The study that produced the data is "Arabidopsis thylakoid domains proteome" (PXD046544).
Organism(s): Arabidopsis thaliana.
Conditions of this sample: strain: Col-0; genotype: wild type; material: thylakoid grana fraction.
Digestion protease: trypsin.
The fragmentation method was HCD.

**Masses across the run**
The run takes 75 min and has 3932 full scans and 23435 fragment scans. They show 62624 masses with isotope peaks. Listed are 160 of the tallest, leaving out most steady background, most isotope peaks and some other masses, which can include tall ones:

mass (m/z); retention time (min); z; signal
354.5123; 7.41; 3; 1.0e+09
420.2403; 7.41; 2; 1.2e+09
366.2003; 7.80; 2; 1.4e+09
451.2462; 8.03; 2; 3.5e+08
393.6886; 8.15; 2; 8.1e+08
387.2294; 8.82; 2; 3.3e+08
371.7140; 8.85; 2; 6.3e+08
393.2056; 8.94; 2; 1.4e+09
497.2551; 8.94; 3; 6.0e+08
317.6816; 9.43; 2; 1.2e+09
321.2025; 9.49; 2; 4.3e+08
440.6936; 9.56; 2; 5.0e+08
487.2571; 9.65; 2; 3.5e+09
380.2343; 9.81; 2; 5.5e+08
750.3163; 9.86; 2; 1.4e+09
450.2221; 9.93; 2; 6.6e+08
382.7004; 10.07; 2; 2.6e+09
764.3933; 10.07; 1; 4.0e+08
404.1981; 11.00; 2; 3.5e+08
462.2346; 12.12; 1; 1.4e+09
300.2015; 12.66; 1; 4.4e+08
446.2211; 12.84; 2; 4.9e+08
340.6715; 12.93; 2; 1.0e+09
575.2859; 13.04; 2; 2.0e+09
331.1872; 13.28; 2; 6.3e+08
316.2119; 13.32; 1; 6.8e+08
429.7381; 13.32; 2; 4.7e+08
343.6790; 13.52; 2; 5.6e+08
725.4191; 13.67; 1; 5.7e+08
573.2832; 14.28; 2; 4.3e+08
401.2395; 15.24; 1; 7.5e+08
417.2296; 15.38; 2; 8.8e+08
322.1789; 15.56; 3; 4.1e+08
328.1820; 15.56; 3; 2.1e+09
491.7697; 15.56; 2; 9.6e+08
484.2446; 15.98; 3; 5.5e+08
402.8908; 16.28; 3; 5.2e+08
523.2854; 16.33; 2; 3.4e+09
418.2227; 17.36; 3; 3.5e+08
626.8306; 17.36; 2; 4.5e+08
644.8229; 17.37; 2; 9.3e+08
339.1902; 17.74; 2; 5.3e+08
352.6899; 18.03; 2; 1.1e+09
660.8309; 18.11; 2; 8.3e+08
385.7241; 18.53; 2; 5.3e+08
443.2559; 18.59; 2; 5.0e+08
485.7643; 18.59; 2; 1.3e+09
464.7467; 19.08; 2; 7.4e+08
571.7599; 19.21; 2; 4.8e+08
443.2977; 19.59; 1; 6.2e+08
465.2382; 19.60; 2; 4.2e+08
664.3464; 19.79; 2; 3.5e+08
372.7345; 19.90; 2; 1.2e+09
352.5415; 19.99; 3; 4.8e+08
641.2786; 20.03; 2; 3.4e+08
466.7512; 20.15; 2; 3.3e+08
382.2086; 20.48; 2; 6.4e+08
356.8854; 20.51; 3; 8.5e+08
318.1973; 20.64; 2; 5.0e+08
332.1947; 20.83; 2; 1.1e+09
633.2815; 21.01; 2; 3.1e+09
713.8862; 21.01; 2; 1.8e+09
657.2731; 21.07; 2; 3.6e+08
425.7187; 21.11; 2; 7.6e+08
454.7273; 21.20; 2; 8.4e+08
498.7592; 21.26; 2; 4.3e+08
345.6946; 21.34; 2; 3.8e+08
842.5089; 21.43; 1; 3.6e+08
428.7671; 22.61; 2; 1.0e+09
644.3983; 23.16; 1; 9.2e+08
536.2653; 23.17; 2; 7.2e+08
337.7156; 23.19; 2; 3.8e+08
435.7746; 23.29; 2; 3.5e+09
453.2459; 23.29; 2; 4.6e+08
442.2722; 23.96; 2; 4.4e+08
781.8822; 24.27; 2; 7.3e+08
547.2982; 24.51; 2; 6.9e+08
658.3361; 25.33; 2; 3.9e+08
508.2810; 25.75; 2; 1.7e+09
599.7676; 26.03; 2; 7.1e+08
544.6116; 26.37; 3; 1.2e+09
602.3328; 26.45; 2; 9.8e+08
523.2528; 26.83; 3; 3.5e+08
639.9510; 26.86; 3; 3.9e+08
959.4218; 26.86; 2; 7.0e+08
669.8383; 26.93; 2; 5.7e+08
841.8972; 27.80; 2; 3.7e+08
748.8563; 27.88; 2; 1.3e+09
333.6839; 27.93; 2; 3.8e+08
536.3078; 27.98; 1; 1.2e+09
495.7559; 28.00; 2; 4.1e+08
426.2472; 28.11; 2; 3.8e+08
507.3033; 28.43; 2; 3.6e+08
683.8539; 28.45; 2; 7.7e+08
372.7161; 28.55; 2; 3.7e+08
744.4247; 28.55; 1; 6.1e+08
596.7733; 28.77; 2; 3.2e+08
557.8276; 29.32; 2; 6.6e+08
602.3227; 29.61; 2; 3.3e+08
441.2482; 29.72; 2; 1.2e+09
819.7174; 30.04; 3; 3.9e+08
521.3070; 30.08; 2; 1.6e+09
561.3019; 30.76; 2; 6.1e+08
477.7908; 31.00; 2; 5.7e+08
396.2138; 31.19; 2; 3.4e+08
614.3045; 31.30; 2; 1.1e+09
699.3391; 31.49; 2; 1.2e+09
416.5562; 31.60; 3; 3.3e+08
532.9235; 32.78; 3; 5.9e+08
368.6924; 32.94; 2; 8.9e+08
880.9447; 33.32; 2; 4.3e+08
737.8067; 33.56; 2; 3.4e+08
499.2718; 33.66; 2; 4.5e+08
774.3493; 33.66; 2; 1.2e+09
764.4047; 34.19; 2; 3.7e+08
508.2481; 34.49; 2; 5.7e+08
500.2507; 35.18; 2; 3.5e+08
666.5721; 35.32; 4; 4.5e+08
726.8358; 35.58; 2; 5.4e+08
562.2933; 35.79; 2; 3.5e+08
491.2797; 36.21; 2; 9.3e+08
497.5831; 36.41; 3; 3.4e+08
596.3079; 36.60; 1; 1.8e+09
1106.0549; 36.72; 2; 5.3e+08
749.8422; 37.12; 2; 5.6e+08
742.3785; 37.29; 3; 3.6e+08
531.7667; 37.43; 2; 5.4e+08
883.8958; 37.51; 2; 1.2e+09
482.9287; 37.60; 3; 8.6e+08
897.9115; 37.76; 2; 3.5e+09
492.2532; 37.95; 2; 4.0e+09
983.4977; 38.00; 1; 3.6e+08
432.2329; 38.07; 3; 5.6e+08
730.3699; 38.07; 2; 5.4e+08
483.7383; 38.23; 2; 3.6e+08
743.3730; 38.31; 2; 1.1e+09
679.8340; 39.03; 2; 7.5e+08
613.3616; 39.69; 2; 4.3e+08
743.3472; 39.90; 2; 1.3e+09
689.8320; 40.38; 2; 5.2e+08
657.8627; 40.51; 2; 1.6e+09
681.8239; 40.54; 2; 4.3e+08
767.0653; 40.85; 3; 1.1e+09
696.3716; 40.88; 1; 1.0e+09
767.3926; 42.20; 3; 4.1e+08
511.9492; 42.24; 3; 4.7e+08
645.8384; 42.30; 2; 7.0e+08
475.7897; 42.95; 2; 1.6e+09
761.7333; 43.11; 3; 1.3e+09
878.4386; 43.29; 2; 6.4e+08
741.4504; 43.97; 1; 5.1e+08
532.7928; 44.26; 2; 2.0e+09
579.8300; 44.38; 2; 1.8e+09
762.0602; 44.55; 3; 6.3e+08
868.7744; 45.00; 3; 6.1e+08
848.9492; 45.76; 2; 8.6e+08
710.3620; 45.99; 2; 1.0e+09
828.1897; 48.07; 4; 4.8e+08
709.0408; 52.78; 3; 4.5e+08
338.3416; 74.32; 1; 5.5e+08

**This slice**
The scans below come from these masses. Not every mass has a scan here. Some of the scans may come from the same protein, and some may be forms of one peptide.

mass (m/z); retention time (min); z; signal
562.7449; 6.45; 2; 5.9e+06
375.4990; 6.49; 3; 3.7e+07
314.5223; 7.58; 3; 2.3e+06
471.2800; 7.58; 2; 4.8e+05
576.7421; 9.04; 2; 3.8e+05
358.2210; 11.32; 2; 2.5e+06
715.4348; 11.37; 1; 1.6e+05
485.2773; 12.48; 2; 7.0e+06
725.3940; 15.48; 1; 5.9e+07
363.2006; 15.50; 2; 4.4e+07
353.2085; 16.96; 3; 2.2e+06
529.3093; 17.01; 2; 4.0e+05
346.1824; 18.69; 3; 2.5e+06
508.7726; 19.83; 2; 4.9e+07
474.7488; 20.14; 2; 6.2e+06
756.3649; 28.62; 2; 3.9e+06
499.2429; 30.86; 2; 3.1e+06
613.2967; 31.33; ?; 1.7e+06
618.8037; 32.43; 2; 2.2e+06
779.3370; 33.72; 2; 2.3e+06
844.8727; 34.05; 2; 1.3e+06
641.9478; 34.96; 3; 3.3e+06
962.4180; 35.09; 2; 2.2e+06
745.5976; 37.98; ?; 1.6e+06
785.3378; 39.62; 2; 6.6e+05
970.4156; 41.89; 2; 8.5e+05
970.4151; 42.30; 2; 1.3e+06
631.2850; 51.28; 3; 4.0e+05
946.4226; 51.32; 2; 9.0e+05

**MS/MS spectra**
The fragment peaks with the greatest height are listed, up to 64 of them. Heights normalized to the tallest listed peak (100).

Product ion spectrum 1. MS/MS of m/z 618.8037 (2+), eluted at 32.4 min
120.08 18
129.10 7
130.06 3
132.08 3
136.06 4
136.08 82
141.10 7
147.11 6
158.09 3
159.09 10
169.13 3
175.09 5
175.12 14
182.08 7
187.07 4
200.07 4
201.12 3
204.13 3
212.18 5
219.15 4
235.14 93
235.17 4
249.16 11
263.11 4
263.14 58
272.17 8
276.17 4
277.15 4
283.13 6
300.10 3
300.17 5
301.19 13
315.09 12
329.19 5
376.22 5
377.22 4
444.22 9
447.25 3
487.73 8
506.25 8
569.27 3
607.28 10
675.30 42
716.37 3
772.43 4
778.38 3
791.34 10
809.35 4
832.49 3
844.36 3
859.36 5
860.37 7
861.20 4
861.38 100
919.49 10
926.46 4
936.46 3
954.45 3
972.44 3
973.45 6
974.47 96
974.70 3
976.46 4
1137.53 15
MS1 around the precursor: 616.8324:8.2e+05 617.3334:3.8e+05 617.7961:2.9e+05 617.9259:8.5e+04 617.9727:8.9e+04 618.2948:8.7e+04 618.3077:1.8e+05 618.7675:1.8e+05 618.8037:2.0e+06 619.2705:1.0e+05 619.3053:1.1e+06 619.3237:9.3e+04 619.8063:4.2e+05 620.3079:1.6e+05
Assignment: unassigned

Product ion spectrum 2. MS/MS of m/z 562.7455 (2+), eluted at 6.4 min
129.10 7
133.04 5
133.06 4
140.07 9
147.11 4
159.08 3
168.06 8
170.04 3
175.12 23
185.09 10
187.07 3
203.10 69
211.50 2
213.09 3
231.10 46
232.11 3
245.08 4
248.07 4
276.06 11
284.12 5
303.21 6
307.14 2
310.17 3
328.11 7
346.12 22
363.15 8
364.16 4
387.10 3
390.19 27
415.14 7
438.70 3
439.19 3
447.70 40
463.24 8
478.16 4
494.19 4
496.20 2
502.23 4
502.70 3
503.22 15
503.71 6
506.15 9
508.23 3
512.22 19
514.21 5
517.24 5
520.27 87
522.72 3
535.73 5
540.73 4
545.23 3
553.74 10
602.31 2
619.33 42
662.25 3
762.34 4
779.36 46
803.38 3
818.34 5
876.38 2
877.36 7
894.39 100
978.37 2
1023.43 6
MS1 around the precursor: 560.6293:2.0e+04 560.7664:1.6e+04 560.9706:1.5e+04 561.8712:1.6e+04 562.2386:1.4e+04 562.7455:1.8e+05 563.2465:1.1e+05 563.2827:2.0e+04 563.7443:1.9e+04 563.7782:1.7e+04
Assignment: TEDC(cam)VGC(cam)KR
Match probability: 0.99
Lower-ranked matches: n/a
Source protein: Photosystem I iron-sulfur center (psaC, P62090)
Peak annotations: immonium C(cam) at 133.04, y1 at 175.12, a2 at 203.10, b2-H2O at 213.09, b2 at 231.10, internal-ED at 245.08, internal-DC(cam)-CO at 248.07, internal-DC(cam) at 276.06, y2 at 303.21, y5^2 at 310.17, b3-H2O at 328.11, b3 at 346.12, y6^2 at 390.19, y7-H2O^2 at 438.70, y7-NH3^2 at 439.19, y7^2 at 447.70, y3 at 463.24, a4 at 478.16, y8-H2O^2 at 503.22, y8-NH3^2 at 503.71, b4 at 506.15, y8^2 at 512.22, y4 at 520.27, prec-H2O^2 at 553.74, y5-NH3 at 602.31, y5 at 619.33, b6 at 662.25, y6-NH3 at 762.34, y6 at 779.36, y7-H2O at 876.38, y7-NH3 at 877.36, y7 at 894.39, y8 at 1023.43

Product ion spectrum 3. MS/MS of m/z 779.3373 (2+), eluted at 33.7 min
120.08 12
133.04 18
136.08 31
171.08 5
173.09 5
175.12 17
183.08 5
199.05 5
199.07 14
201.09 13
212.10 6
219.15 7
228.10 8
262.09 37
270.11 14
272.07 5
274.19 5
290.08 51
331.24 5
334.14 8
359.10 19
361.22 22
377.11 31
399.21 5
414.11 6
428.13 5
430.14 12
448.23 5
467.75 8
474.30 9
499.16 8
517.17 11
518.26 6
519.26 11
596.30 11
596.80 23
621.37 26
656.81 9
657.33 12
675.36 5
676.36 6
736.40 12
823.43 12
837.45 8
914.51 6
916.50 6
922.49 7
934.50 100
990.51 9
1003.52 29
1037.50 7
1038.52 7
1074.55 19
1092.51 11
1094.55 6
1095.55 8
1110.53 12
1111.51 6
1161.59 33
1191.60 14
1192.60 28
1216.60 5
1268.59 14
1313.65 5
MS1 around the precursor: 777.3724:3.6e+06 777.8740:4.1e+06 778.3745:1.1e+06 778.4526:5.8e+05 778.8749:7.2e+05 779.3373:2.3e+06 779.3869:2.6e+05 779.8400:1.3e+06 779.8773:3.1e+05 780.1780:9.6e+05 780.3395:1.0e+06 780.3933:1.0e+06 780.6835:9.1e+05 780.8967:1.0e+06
Assignment: no confident match

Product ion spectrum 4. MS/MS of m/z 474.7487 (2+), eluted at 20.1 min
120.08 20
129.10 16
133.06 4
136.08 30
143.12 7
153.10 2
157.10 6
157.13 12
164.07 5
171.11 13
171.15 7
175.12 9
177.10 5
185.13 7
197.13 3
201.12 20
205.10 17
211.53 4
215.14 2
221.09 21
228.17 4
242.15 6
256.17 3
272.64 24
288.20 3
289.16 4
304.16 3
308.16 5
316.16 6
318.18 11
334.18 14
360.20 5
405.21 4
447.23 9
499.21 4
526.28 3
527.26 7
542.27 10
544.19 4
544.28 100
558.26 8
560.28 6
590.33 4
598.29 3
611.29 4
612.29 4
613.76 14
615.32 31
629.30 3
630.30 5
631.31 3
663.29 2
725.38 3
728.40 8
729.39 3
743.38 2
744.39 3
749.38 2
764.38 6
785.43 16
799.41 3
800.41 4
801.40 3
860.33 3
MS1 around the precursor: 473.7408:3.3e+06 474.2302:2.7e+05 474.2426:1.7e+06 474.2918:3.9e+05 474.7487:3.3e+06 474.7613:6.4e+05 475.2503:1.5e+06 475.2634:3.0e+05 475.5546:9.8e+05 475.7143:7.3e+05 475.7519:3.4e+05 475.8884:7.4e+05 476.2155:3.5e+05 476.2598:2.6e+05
Assignment: unassigned

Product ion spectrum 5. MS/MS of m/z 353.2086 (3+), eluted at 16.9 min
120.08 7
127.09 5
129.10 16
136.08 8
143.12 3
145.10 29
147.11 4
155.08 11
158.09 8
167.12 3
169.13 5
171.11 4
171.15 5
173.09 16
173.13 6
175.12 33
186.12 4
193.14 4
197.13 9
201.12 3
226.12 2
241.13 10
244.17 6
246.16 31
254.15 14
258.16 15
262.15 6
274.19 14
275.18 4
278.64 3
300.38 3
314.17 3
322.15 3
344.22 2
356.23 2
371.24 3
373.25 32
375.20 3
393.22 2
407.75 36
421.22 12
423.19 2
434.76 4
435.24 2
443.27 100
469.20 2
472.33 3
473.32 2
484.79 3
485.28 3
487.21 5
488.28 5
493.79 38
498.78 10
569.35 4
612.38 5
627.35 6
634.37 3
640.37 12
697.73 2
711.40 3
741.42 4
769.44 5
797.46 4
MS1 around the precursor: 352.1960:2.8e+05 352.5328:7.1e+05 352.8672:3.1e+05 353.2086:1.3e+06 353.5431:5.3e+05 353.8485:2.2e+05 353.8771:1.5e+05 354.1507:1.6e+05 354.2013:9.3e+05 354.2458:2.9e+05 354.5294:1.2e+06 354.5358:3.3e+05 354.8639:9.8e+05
Assignment: ATAGLRLEAR
Match probability: 0.99
Lower-ranked matches: n/a
Source protein: Photosystem I reaction center subunit psaK, chloroplastic (PSAK, Q9SUI5)
Peak annotations: internal-GL-CO at 143.12, a2 at 145.10, b2-H2O at 155.08, y1-NH3 at 158.09, internal-GL at 171.11, b2 at 173.09, y1 at 175.12, b3-H2O at 226.12, y2 at 246.16, internal-LEA at 314.17, y3 at 375.20, y7^2 at 407.75, y8-NH3^2 at 434.76, y8^2 at 443.27, y9-H2O^2 at 484.79, y9-NH3^2 at 485.28, y4 at 488.28, y9^2 at 493.79, y5-NH3 at 627.35, y7-NH3 at 797.46

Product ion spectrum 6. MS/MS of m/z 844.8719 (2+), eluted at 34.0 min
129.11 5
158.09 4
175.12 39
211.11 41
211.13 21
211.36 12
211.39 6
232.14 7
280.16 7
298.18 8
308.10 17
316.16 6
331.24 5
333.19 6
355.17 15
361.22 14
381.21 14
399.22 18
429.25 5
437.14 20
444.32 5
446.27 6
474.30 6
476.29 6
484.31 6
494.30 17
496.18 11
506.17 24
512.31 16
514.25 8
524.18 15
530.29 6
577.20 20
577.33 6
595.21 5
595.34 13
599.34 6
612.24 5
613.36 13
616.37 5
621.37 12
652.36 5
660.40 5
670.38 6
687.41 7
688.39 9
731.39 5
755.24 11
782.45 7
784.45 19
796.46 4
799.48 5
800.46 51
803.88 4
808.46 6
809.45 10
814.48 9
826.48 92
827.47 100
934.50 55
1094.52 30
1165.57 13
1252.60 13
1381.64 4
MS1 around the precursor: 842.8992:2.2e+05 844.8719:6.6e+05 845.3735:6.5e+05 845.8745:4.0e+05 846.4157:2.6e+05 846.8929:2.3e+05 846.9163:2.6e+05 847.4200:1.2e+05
Assignment: RC(triox)ESAC(cam)PTDFLSVR
Match probability: 0.90
Lower-ranked matches: n/a
Source protein: Photosystem I iron-sulfur center (psaC, P62090)
Peak annotations: a1 at 129.11, y1-NH3 at 158.09, y1 at 175.12, b2 at 308.10, y3 at 361.22, b3 at 437.14, y4 at 474.30, a4 at 496.18, b4-H2O at 506.17, b4 at 524.18, b5-H2O at 577.20, b5 at 595.21, y5 at 621.37, b6 at 755.24, y8 at 934.50, y9 at 1094.52, y10 at 1165.57, y11 at 1252.60, y12 at 1381.64

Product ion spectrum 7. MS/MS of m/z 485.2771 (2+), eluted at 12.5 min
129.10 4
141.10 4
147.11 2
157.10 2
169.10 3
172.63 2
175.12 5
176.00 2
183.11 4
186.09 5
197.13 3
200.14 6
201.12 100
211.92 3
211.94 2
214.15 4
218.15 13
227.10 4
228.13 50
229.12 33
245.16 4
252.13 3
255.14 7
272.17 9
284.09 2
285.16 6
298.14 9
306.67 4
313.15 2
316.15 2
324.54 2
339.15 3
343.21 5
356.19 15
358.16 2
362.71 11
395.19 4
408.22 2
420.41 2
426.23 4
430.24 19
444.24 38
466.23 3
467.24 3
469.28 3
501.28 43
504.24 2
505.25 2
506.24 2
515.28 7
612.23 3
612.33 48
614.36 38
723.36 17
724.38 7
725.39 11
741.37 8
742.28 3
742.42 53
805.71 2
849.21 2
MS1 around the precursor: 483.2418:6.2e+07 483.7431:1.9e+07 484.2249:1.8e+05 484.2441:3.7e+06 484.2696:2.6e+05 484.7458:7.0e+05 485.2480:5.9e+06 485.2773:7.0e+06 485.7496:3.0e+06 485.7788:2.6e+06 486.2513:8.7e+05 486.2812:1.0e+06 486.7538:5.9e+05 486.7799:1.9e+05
Assignment: AK(fo)QIASAPR
Match probability: 0.70
Lower-ranked matches: (fo)-AKQIASAPR, probability 0.20
The peaks do not settle the modification site.
Source protein: Photosystem I iron-sulfur center (psaC, P62090)
Peak annotations (top candidate): internal-AP-CO at 141.10, internal-AP at 169.10, y1 at 175.12, a2 at 200.14, b2 at 228.13, y2-NH3 at 255.14, y2 at 272.17, internal-K(fo)Q at 285.16, y3 at 343.21, b3 at 356.19, y7-H2O^2 at 362.71, y4 at 430.24, b4 at 469.28, y5 at 501.28, y6 at 614.36, y7-NH3 at 725.39, y7 at 742.42

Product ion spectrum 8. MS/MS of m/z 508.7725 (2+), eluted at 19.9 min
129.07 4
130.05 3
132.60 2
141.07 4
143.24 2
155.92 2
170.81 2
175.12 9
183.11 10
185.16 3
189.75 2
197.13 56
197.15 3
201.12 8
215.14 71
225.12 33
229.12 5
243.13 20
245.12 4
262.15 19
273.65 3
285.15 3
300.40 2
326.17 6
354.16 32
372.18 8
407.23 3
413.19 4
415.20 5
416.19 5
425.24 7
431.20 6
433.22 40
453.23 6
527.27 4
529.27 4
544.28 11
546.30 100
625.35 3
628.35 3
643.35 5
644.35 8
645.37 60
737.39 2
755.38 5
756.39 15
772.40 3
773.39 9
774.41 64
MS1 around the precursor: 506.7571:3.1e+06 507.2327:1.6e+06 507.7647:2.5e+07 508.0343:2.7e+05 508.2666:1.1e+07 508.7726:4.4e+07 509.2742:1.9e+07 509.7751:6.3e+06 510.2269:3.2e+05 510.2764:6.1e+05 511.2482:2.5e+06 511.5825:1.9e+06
Assignment: (fo)-TIEDLRNK
Match probability: 0.30
Lower-ranked matches: T(fo)IEDLRNK, probability 0.20
The peaks do not settle the modification site.
Source protein: Keratin, type I cytoskeletal 14 (KRT14, P02533, Homo sapiens) (or a close relative), a common contaminant, if the peptide is right
Peak annotations (top candidate): b1 at 130.05, internal-DL-CO at 201.12, a2 at 215.14, b2-H2O at 225.12, internal-DL at 229.12, b2 at 243.13, b3-H2O at 354.16, b3 at 372.18, y5 at 645.37, b6 at 756.39, y6 at 774.41

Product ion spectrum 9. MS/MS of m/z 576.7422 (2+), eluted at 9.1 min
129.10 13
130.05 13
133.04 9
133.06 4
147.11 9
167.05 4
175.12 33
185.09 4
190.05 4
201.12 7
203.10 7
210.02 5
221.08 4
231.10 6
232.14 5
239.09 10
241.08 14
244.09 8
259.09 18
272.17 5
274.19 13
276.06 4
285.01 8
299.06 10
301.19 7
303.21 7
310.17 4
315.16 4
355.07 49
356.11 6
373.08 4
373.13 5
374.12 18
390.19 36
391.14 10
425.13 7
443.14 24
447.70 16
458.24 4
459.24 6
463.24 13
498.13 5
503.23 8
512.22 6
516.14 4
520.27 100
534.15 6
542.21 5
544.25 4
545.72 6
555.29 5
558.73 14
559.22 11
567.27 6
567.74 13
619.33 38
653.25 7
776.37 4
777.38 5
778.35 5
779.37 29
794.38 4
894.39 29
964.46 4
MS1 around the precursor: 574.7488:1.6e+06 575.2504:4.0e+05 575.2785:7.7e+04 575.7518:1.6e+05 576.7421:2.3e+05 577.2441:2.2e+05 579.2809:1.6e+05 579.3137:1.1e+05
Against scan 2, this peptide measures about 27.99 Da heavier. Shared peaks include scan 2's y4, y5, y5^2, y6, y6^2, y7, y7^2 and y8^2. Moved by the same mass: scan 2's b2 to 259.09, b3 to 374.12, b4 to 534.15.
Assignment: (fo)-TEDC(cam)VGC(cam)KR
Match probability: 0.75
Lower-ranked matches: T(fo)EDC(cam)VGC(cam)KR, probability 0.15
The peaks do not settle the modification site.
Source protein: Photosystem I iron-sulfur center (psaC, P62090)
Peak annotations (top candidate): b1 at 130.05, immonium C(cam) at 133.04, y1 at 175.12, a2 at 231.10, b2-H2O at 241.08, b2 at 259.09, internal-DC(cam) at 276.06, y2 at 303.21, y5^2 at 310.17, b3-H2O at 356.11, b3 at 374.12, y6^2 at 390.19, y7^2 at 447.70, y3 at 463.24, y8^2 at 512.22, b4-H2O at 516.14, y4 at 520.27, b4 at 534.15, prec-H2O^2 at 567.74, y5 at 619.33, y6 at 779.37, y7 at 894.39

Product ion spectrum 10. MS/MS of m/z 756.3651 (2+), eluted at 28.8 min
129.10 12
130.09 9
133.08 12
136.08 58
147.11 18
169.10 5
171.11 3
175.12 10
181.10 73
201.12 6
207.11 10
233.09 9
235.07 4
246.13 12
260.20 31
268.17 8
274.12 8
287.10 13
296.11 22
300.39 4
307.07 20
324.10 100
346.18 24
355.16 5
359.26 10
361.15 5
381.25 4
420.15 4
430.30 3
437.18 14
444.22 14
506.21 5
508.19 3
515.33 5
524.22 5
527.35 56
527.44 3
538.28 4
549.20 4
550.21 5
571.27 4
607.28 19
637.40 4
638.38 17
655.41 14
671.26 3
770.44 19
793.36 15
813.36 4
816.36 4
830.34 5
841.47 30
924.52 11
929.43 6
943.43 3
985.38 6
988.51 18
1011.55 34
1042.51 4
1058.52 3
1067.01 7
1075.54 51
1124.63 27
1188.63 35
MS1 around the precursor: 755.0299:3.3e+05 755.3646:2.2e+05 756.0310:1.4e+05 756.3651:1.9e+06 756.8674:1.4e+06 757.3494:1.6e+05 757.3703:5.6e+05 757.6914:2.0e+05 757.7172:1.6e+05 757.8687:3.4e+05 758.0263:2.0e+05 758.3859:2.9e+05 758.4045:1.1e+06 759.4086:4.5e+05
Assignment: YC(cam)LSM(ox)ADQPAVLK
Match probability: 0.99
Lower-ranked matches: n/a
Source protein: F14L17.11 protein (F14L17.11, Q9M9S8)
Peak annotations: y1-H2O at 129.10, y1-NH3 at 130.09, immonium Y at 136.08, y1 at 147.11, internal-PA at 169.10, internal-AV at 171.11, internal-LS at 201.12, internal-SM(ox) at 235.07, internal-C(cam)L-CO at 246.13, y2 at 260.20, internal-PAV at 268.17, internal-C(cam)L at 274.12, a2 at 296.11, b2 at 324.10, y3 at 359.26, internal-C(cam)LS at 361.15, y4 at 430.30, b3 at 437.18, b4-H2O at 506.21, internal-C(cam)LSM(ox) at 508.19, b4 at 524.22, y5 at 527.35, y10^2 at 538.28, y6-NH3 at 638.38, y6 at 655.41, y7 at 770.44, y8 at 841.47, y9-CH4SO at 924.52, b8 at 985.38, y9 at 988.51, y10-CH4SO at 1011.55, y10-NH3 at 1058.52, y10 at 1075.54, y11-CH4SO at 1124.63, y11 at 1188.63

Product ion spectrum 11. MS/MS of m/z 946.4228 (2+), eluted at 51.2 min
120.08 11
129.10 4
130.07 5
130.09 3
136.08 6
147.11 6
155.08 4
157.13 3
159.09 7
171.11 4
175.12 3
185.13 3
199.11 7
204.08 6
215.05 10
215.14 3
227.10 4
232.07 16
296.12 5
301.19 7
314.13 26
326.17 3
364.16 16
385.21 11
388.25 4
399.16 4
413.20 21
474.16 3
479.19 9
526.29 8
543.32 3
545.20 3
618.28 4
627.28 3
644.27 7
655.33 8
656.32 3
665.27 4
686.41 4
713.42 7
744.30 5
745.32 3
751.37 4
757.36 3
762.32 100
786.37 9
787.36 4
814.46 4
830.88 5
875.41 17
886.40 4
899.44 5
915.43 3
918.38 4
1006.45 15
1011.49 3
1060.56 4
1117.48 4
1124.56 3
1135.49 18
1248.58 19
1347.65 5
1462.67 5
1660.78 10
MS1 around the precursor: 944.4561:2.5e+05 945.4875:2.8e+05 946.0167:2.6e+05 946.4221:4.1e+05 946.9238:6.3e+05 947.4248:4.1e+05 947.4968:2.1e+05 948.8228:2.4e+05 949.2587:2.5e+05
Assignment: AC(cam)PTDVLEMIPWDGC(cam)K
Match probability: 0.99
Lower-ranked matches: n/a
Source protein: Photosystem I iron-sulfur center (psaC, P62090)
Peak annotations: y1-H2O at 129.10, y1-NH3 at 130.09, y1 at 147.11, immonium W at 159.09, internal-PT-CO at 171.11, internal-PT at 199.11, a2 at 204.08, b2 at 232.07, internal-PTD-H2O at 296.12, internal-PTD at 314.13, y3 at 364.16, internal-PWD at 399.16, internal-PTDV at 413.20, internal-C(cam)PTD at 474.16, y4 at 479.19, internal-PTDVL at 526.29, b5 at 545.20, b6 at 644.27, internal-PTDVLE at 655.33, y5 at 665.27, b7 at 757.36, y6 at 762.32, y14^2 at 830.88, y7 at 875.41, b8 at 886.40, y8 at 1006.45, y9-H2O at 1117.48, y9 at 1135.49, y10 at 1248.58, y11 at 1347.65, y12 at 1462.67, y14 at 1660.78

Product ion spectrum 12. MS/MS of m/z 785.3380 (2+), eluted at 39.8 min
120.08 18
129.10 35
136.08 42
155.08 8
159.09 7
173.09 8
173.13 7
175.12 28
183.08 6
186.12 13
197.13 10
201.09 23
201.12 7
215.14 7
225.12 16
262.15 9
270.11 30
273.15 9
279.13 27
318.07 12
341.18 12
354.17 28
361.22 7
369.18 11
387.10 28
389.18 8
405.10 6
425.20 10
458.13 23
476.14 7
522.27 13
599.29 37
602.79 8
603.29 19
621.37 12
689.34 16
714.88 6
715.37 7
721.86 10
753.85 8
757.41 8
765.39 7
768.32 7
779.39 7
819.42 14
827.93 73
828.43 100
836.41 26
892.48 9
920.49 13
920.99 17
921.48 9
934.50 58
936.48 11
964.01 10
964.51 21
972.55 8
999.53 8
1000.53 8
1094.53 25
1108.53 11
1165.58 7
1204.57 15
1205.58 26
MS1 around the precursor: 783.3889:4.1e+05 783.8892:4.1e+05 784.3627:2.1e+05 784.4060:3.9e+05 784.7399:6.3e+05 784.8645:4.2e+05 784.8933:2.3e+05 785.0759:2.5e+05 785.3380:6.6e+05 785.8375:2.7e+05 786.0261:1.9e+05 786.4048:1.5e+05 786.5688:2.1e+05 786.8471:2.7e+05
Compared with scan 6, the neutral mass is about 119.07 Da lighter. Recurring here: scan 6's y1, y3, y5, y8, y9 and y10. Shifted by that mass: that scan's b3 to 318.07 (b2 here), b4 to 405.10 (b3 here), b5 to 476.14 (b4 here).
Assignment: (fo)-C(cam)ESAC(cam)PTDFLSVR
Match probability: 0.70
Lower-ranked matches: C(cam)ES(fo)AC(cam)PTDFLSVR, probability 0.10
The peaks do not settle the modification site.
Source protein: Photosystem I iron-sulfur center (psaC, P62090), if the peptide is right
Peak annotations (top candidate): immonium F at 120.08, y1 at 175.12, b2 at 318.07, y3 at 361.22, b3-H2O at 387.10, b3 at 405.10, b4-H2O at 458.13, b4 at 476.14, y5 at 621.37, y7-H2O at 819.42, y8 at 934.50, y9 at 1094.53, y10 at 1165.58

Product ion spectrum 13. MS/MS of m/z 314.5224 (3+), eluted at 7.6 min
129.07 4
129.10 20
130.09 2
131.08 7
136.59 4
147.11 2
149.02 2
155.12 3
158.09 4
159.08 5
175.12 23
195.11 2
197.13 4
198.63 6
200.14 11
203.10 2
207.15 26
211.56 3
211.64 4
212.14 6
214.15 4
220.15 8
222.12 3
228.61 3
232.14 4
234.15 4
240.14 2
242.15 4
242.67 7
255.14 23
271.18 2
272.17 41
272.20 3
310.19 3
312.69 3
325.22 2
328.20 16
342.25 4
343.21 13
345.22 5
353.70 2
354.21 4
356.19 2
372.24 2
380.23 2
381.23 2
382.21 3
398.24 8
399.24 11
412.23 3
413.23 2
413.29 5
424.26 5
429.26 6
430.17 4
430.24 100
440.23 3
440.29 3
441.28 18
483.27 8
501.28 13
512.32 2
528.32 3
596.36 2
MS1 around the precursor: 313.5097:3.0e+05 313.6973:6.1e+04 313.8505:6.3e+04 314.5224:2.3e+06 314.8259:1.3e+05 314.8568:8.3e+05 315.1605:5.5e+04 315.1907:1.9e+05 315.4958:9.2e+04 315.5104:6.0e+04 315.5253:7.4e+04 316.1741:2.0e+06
Assignment: AKQIASAPR
Match probability: 0.99
Lower-ranked matches: n/a
Source protein: Photosystem I iron-sulfur center (psaC, P62090)
Peak annotations: internal-AS-CO at 131.08, y2^2 at 136.59, y1-NH3 at 158.09, internal-AS at 159.08, y1 at 175.12, b2 at 200.14, b4-H2O^2 at 212.14, internal-QI-CO at 214.15, internal-QI at 242.15, y2-NH3 at 255.14, y2 at 272.17, b3-H2O at 310.19, b3 at 328.20, y3 at 343.21, y4-H2O at 412.23, a4 at 413.29, b4-NH3 at 424.26, y4 at 430.24, b4 at 441.28, y5-H2O at 483.27, y5 at 501.28, b5 at 512.32, y6-H2O at 596.36

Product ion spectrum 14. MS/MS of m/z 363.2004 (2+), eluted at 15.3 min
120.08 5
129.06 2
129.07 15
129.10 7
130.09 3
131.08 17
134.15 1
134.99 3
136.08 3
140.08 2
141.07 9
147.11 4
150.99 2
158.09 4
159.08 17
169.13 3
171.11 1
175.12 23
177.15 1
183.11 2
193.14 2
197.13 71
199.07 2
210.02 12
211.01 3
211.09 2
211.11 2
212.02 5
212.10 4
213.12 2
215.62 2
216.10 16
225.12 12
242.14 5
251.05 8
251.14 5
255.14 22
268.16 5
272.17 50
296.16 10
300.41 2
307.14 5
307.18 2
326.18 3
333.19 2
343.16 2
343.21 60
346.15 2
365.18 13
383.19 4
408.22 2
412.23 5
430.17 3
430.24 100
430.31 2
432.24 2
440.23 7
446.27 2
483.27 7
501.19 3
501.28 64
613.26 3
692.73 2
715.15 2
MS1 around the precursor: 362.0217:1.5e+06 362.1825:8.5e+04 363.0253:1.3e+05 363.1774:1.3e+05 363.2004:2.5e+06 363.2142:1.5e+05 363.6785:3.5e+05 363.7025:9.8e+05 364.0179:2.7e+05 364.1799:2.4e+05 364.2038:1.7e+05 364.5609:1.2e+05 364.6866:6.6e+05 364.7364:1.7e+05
Relative to scan 13, this peptide measures about 216.16 Da lighter. The peaks in common include that scan's y1, y2, y3, y4 and y5. Moved by the same mass: that scan's b4 to 225.12 (b2 here), b5 to 296.16 (b3 here).
Assignment: (pyro)-QIASAPR
Match probability: 0.99
Lower-ranked matches: n/a
Source protein: Photosystem I iron-sulfur center (psaC, P62090)
Peak annotations: internal-AS-CO at 131.08, internal-AS-H2O at 141.07, y1-NH3 at 158.09, internal-AS at 159.08, y1 at 175.12, a2 at 197.13, y4^2 at 215.62, b2 at 225.12, y5-H2O^2 at 242.14, y5^2 at 251.14, y2-NH3 at 255.14, a3 at 268.16, y2 at 272.17, b3 at 296.16, y3-NH3 at 326.18, y3 at 343.21, b4-H2O at 365.18, b4 at 383.19, y4-H2O at 412.23, y4 at 430.24, y5-H2O at 483.27, y5 at 501.28

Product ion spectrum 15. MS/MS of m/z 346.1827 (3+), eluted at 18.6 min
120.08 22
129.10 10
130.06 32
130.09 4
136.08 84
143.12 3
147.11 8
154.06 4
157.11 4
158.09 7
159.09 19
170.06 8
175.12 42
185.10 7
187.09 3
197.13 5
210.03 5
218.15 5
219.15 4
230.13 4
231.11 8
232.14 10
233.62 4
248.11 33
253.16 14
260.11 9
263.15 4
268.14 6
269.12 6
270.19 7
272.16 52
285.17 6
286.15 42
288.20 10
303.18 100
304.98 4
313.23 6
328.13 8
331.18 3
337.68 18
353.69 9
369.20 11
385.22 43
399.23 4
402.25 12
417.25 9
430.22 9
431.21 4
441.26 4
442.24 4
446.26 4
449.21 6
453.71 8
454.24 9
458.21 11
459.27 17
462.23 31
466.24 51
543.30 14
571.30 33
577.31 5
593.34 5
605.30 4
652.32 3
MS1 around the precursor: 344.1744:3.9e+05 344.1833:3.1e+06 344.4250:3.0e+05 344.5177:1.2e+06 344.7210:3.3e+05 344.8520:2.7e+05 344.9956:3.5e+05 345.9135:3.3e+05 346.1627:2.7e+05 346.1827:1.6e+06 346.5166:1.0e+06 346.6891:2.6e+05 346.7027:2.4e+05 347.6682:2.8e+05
Assignment: IRDWYQR
Match probability: 0.99
Lower-ranked matches: n/a
Source protein: Keratin, type I cytoskeletal 14 (KRT14, P02533, Homo sapiens) (or a close relative), a common contaminant
Peak annotations: immonium Y at 136.08, y1-H2O at 157.11, y1-NH3 at 158.09, immonium W at 159.09, y1 at 175.12, y3^2 at 233.62, b2-NH3 at 253.16, b2 at 270.19, y2-H2O at 285.17, b4^2 at 286.15, y2 at 303.18, b3 at 385.22, y3-NH3 at 449.21, y6-NH3^2 at 453.71, internal-RDW at 458.21, y6^2 at 462.23, y3 at 466.24, a4 at 543.30, b4 at 571.30, y4 at 652.32

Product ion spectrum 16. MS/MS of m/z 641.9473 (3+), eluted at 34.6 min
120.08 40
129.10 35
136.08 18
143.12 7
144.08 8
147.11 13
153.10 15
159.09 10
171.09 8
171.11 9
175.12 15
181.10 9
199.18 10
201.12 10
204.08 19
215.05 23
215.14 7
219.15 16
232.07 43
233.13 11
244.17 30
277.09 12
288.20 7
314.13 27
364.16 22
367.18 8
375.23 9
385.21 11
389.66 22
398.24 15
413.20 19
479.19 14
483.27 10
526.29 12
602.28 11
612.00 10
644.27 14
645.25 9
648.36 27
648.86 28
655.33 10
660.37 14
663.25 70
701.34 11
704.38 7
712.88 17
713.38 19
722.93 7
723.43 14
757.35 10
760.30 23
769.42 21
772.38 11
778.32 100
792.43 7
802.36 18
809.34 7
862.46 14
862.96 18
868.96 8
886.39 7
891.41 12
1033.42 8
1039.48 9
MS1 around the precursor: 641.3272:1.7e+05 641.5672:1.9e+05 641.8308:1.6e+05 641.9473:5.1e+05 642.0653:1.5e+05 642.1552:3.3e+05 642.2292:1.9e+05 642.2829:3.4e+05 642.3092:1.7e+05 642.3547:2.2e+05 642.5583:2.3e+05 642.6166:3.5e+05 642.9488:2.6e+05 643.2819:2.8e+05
Compared with scan 11, this peptide measures about 31.99 Da heavier. Shared peaks include scan 11's b2, b6, b7, b8, y1, y3 and y4.
Assignment: AC(cam)PTDVLEM(ox)IPW(ox)DGC(cam)K
Match probability: 0.65
Lower-ranked matches: AC(cam)PTDVLEM(ox)IP(ox)WDGC(cam)K, probability 0.10
The peaks do not settle the modification site.
Source protein: Photosystem I iron-sulfur center (psaC, P62090), if the peptide is right
Peak annotations (top candidate): y1-H2O at 129.10, y1 at 147.11, immonium W at 159.09, a2 at 204.08, b2 at 232.07, internal-PTD at 314.13, y3 at 364.16, y6^2 at 389.66, internal-PTDV at 413.20, y4 at 479.19, internal-PTDVL at 526.29, b6 at 644.27, internal-PTDVLE at 655.33, y5-H2O at 663.25, b7 at 757.35, y6-H2O at 760.30, y6 at 778.32, b8 at 886.39, y7 at 891.41, b9 at 1033.42

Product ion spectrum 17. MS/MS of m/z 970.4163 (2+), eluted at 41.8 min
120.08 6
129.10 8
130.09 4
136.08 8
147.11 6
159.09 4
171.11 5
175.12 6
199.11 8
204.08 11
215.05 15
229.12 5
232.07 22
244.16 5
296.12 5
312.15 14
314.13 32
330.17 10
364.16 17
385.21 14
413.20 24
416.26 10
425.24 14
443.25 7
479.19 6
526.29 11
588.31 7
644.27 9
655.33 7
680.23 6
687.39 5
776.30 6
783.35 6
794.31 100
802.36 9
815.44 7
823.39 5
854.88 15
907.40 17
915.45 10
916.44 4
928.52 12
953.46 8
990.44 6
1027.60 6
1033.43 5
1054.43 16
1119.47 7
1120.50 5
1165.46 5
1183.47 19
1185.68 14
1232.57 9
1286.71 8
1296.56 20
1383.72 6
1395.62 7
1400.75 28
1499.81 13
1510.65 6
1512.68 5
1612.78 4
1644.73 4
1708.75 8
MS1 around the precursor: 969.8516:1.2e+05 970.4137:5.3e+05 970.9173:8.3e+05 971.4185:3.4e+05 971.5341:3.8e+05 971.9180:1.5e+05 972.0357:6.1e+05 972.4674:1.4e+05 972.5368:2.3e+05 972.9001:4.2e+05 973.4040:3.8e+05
Relative to scan 11, this peptide measures about 47.99 Da heavier. Shared peaks include scan 11's b2, b6, y1, y3 and y4. Moved by the same mass: scan 11's y8 to 1054.43, y9 to 1183.47, y10 to 1296.56, y11 to 1395.62, y12 to 1510.65.
Assignment: AC(cam)PTDVLEM(ox)IPW(diox)DGC(cam)K
Match probability: 0.90
Lower-ranked matches: n/a
Source protein: Photosystem I iron-sulfur center (psaC, P62090)
Peak annotations: y1-H2O at 129.10, y1-NH3 at 130.09, y1 at 147.11, immonium W at 159.09, internal-PT-CO at 171.11, internal-PT at 199.11, a2 at 204.08, b2 at 232.07, internal-PTD-H2O at 296.12, internal-PTD at 314.13, y3 at 364.16, internal-PTDV at 413.20, y4 at 479.19, internal-PTDVL at 526.29, b6 at 644.27, y5-NH3 at 680.23, y6-H2O at 776.30, y6 at 794.31, y14^2 at 854.88, y7 at 907.40, y8-CH4SO at 990.44, b9 at 1033.43, y8 at 1054.43, y9-CH4SO at 1119.47, y9-H2O at 1165.46, y9 at 1183.47, y10 at 1296.56, y11 at 1395.62, y12 at 1510.65, y14 at 1708.75

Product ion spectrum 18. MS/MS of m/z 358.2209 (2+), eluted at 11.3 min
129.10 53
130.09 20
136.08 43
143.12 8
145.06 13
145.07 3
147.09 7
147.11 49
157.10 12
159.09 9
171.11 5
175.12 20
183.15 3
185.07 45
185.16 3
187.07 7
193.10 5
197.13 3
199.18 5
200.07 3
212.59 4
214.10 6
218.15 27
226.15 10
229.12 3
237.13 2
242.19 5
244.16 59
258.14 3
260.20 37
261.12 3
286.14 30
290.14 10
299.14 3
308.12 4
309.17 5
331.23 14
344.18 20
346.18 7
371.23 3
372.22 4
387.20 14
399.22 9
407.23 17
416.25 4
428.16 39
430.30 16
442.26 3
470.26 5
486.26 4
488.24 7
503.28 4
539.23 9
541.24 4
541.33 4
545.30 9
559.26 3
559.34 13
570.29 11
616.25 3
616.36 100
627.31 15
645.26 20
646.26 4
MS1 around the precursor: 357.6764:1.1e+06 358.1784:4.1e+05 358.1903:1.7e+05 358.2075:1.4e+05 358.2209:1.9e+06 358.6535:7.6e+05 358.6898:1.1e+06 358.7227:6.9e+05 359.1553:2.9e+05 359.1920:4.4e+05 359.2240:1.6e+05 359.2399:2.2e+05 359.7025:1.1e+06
Assignment: VGEVIAK
Match probability: 0.99
Lower-ranked matches: n/a
Source protein: Large ribosomal subunit protein uL18c (RPL18, Q9SX68)
Peak annotations: a2 at 129.10, y1-NH3 at 130.09, y1 at 147.11, b2 at 157.10, y2 at 218.15, a3 at 258.14, b3 at 286.14, y3 at 331.23, internal-GEVI at 399.22, y4 at 430.30, y5-H2O at 541.33, y5 at 559.34, y6 at 616.36

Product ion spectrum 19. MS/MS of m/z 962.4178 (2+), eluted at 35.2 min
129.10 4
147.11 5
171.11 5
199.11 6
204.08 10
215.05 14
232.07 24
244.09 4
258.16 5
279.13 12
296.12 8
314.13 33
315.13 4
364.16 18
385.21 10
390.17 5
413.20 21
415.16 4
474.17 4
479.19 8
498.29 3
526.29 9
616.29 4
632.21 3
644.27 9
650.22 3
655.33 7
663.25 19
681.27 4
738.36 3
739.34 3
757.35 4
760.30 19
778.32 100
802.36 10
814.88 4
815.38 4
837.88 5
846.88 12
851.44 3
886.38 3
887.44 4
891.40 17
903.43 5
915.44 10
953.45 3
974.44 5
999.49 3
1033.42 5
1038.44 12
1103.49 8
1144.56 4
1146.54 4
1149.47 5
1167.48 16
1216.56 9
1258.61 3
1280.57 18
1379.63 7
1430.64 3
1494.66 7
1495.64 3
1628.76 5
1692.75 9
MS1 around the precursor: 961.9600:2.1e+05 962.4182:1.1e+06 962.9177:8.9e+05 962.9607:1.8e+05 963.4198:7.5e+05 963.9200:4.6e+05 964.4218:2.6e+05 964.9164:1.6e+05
Compared with scan 17, the neutral mass is about 16.00 Da lighter. The peaks in common include scan 17's b2, b6, b9, y1, y3 and y4. Moved by the same mass: scan 17's y6 to 778.32, y7 to 891.40, y8 to 1038.44, y9 to 1167.48, y10 to 1280.57.
Assignment: AC(cam)PTDVLEM(ox)IPW(ox)DGC(cam)K
Match probability: 0.90
Lower-ranked matches: n/a
Source protein: Photosystem I iron-sulfur center (psaC, P62090)
Peak annotations: y1-H2O at 129.10, y1 at 147.11, internal-PT-CO at 171.11, internal-PT at 199.11, a2 at 204.08, b2 at 232.07, internal-PTD-H2O at 296.12, internal-PTD at 314.13, y3 at 364.16, internal-LEM(ox) at 390.17, internal-PTDV at 413.20, internal-PW(ox)D at 415.16, internal-C(cam)PTD at 474.17, y4 at 479.19, internal-PTDVL at 526.29, internal-PW(ox)DGC(cam) at 632.21, b6 at 644.27, internal-PTDVLE at 655.33, y5-H2O at 663.25, y5 at 681.27, b7-H2O at 739.34, b7 at 757.35, y6-H2O at 760.30, y6 at 778.32, y14-H2O^2 at 837.88, y14^2 at 846.88, y7 at 891.40, y8-CH4SO at 974.44, b9 at 1033.42, y8 at 1038.44, y9-CH4SO at 1103.49, y9-H2O at 1149.47, y9 at 1167.48, y10-CH4SO at 1216.56, y10 at 1280.57, y11 at 1379.63, y12 at 1494.66, y14-CH4SO at 1628.76, y14 at 1692.75

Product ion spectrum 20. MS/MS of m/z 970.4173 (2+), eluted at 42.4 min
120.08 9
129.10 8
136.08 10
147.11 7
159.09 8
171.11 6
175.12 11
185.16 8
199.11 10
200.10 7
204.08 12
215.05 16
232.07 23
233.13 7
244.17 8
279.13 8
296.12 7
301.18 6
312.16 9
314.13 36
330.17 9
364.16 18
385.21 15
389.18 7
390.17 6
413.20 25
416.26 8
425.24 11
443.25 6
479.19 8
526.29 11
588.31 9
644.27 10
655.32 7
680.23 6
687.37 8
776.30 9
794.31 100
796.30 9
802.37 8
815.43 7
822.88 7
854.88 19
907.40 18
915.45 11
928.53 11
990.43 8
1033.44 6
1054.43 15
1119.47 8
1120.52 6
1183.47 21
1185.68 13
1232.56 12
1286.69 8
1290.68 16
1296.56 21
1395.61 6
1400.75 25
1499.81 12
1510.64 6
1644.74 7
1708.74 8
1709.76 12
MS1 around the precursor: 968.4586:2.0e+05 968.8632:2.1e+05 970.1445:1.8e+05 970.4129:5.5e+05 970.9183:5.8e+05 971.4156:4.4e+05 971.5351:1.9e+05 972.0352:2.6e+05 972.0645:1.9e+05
The same precursor as scan 17. Recurring here: that scan's y4, y6, y7, y8, y9, y10, y12 and y14^2.
Assignment: AC(cam)PTDVLEM(ox)IPW(diox)DGC(cam)K
Match probability: 0.90
Lower-ranked matches: n/a
Source protein: Photosystem I iron-sulfur center (psaC, P62090)
Peak annotations: y1-H2O at 129.10, y1 at 147.11, immonium W at 159.09, internal-PT-CO at 171.11, internal-PT at 199.11, a2 at 204.08, b2 at 232.07, internal-PTD-H2O at 296.12, internal-PTD at 314.13, y3 at 364.16, internal-LEM(ox) at 390.17, internal-PTDV at 413.20, y4 at 479.19, internal-PTDVL at 526.29, b6 at 644.27, y5-NH3 at 680.23, y6-H2O at 776.30, y6 at 794.31, y14-CH4SO^2 at 822.88, y14^2 at 854.88, y7 at 907.40, y8-CH4SO at 990.43, b9 at 1033.44, y8 at 1054.43, y9-CH4SO at 1119.47, y9 at 1183.47, y10-CH4SO at 1232.56, y10 at 1296.56, y12 at 1510.64

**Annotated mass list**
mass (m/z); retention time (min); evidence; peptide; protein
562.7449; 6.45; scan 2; TEDC(cam)VGC(cam)KR; psaC
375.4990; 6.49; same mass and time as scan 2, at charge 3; TEDC(cam)VGC(cam)KR; psaC
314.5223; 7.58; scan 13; AKQIASAPR; psaC
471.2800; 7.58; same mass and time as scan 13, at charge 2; AKQIASAPR; psaC
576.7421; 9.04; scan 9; (fo)-TEDC(cam)VGC(cam)KR (site uncertain); psaC
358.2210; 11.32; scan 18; VGEVIAK; RPL18
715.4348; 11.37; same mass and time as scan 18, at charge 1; VGEVIAK; RPL18
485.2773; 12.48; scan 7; AK(fo)QIASAPR (site uncertain); psaC
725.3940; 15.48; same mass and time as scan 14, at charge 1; (pyro)-QIASAPR; psaC
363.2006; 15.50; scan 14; (pyro)-QIASAPR; psaC
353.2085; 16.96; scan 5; ATAGLRLEAR; PSAK
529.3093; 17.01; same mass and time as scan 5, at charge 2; ATAGLRLEAR; PSAK
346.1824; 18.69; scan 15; IRDWYQR; KRT14 of Homo sapiens (or a close relative), a contaminant
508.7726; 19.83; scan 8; (fo)-TIEDLRNK (only a guess); KRT14 of Homo sapiens (or a close relative), a contaminant, if the peptide is right
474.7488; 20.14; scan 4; not assigned; -
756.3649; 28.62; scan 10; YC(cam)LSM(ox)ADQPAVLK; F14L17.11
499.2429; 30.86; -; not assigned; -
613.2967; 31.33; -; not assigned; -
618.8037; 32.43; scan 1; not assigned; -
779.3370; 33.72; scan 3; not assigned; -
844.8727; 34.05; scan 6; RC(triox)ESAC(cam)PTDFLSVR; psaC
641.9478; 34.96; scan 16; AC(cam)PTDVLEM(ox)IPW(ox)DGC(cam)K (uncertain); psaC, if the peptide is right
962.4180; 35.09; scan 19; AC(cam)PTDVLEM(ox)IPW(ox)DGC(cam)K; psaC
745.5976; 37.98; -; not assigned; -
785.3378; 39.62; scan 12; (fo)-C(cam)ESAC(cam)PTDFLSVR (uncertain); psaC, if the peptide is right
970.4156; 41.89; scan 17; AC(cam)PTDVLEM(ox)IPW(diox)DGC(cam)K; psaC
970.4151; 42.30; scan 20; AC(cam)PTDVLEM(ox)IPW(diox)DGC(cam)K; psaC
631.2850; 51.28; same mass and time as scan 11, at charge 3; AC(cam)PTDVLEMIPWDGC(cam)K; psaC
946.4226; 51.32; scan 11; AC(cam)PTDVLEMIPWDGC(cam)K; psaC

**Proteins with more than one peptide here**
- Scans 2, 6, 7, 9, 11, 13, 14, 17, 19 and 20: 5 peptides of Photosystem I iron-sulfur center (psaC, P62090). These scans cover residues 20-66 of its 81 residues. Scans 12 and 16 may belong here too.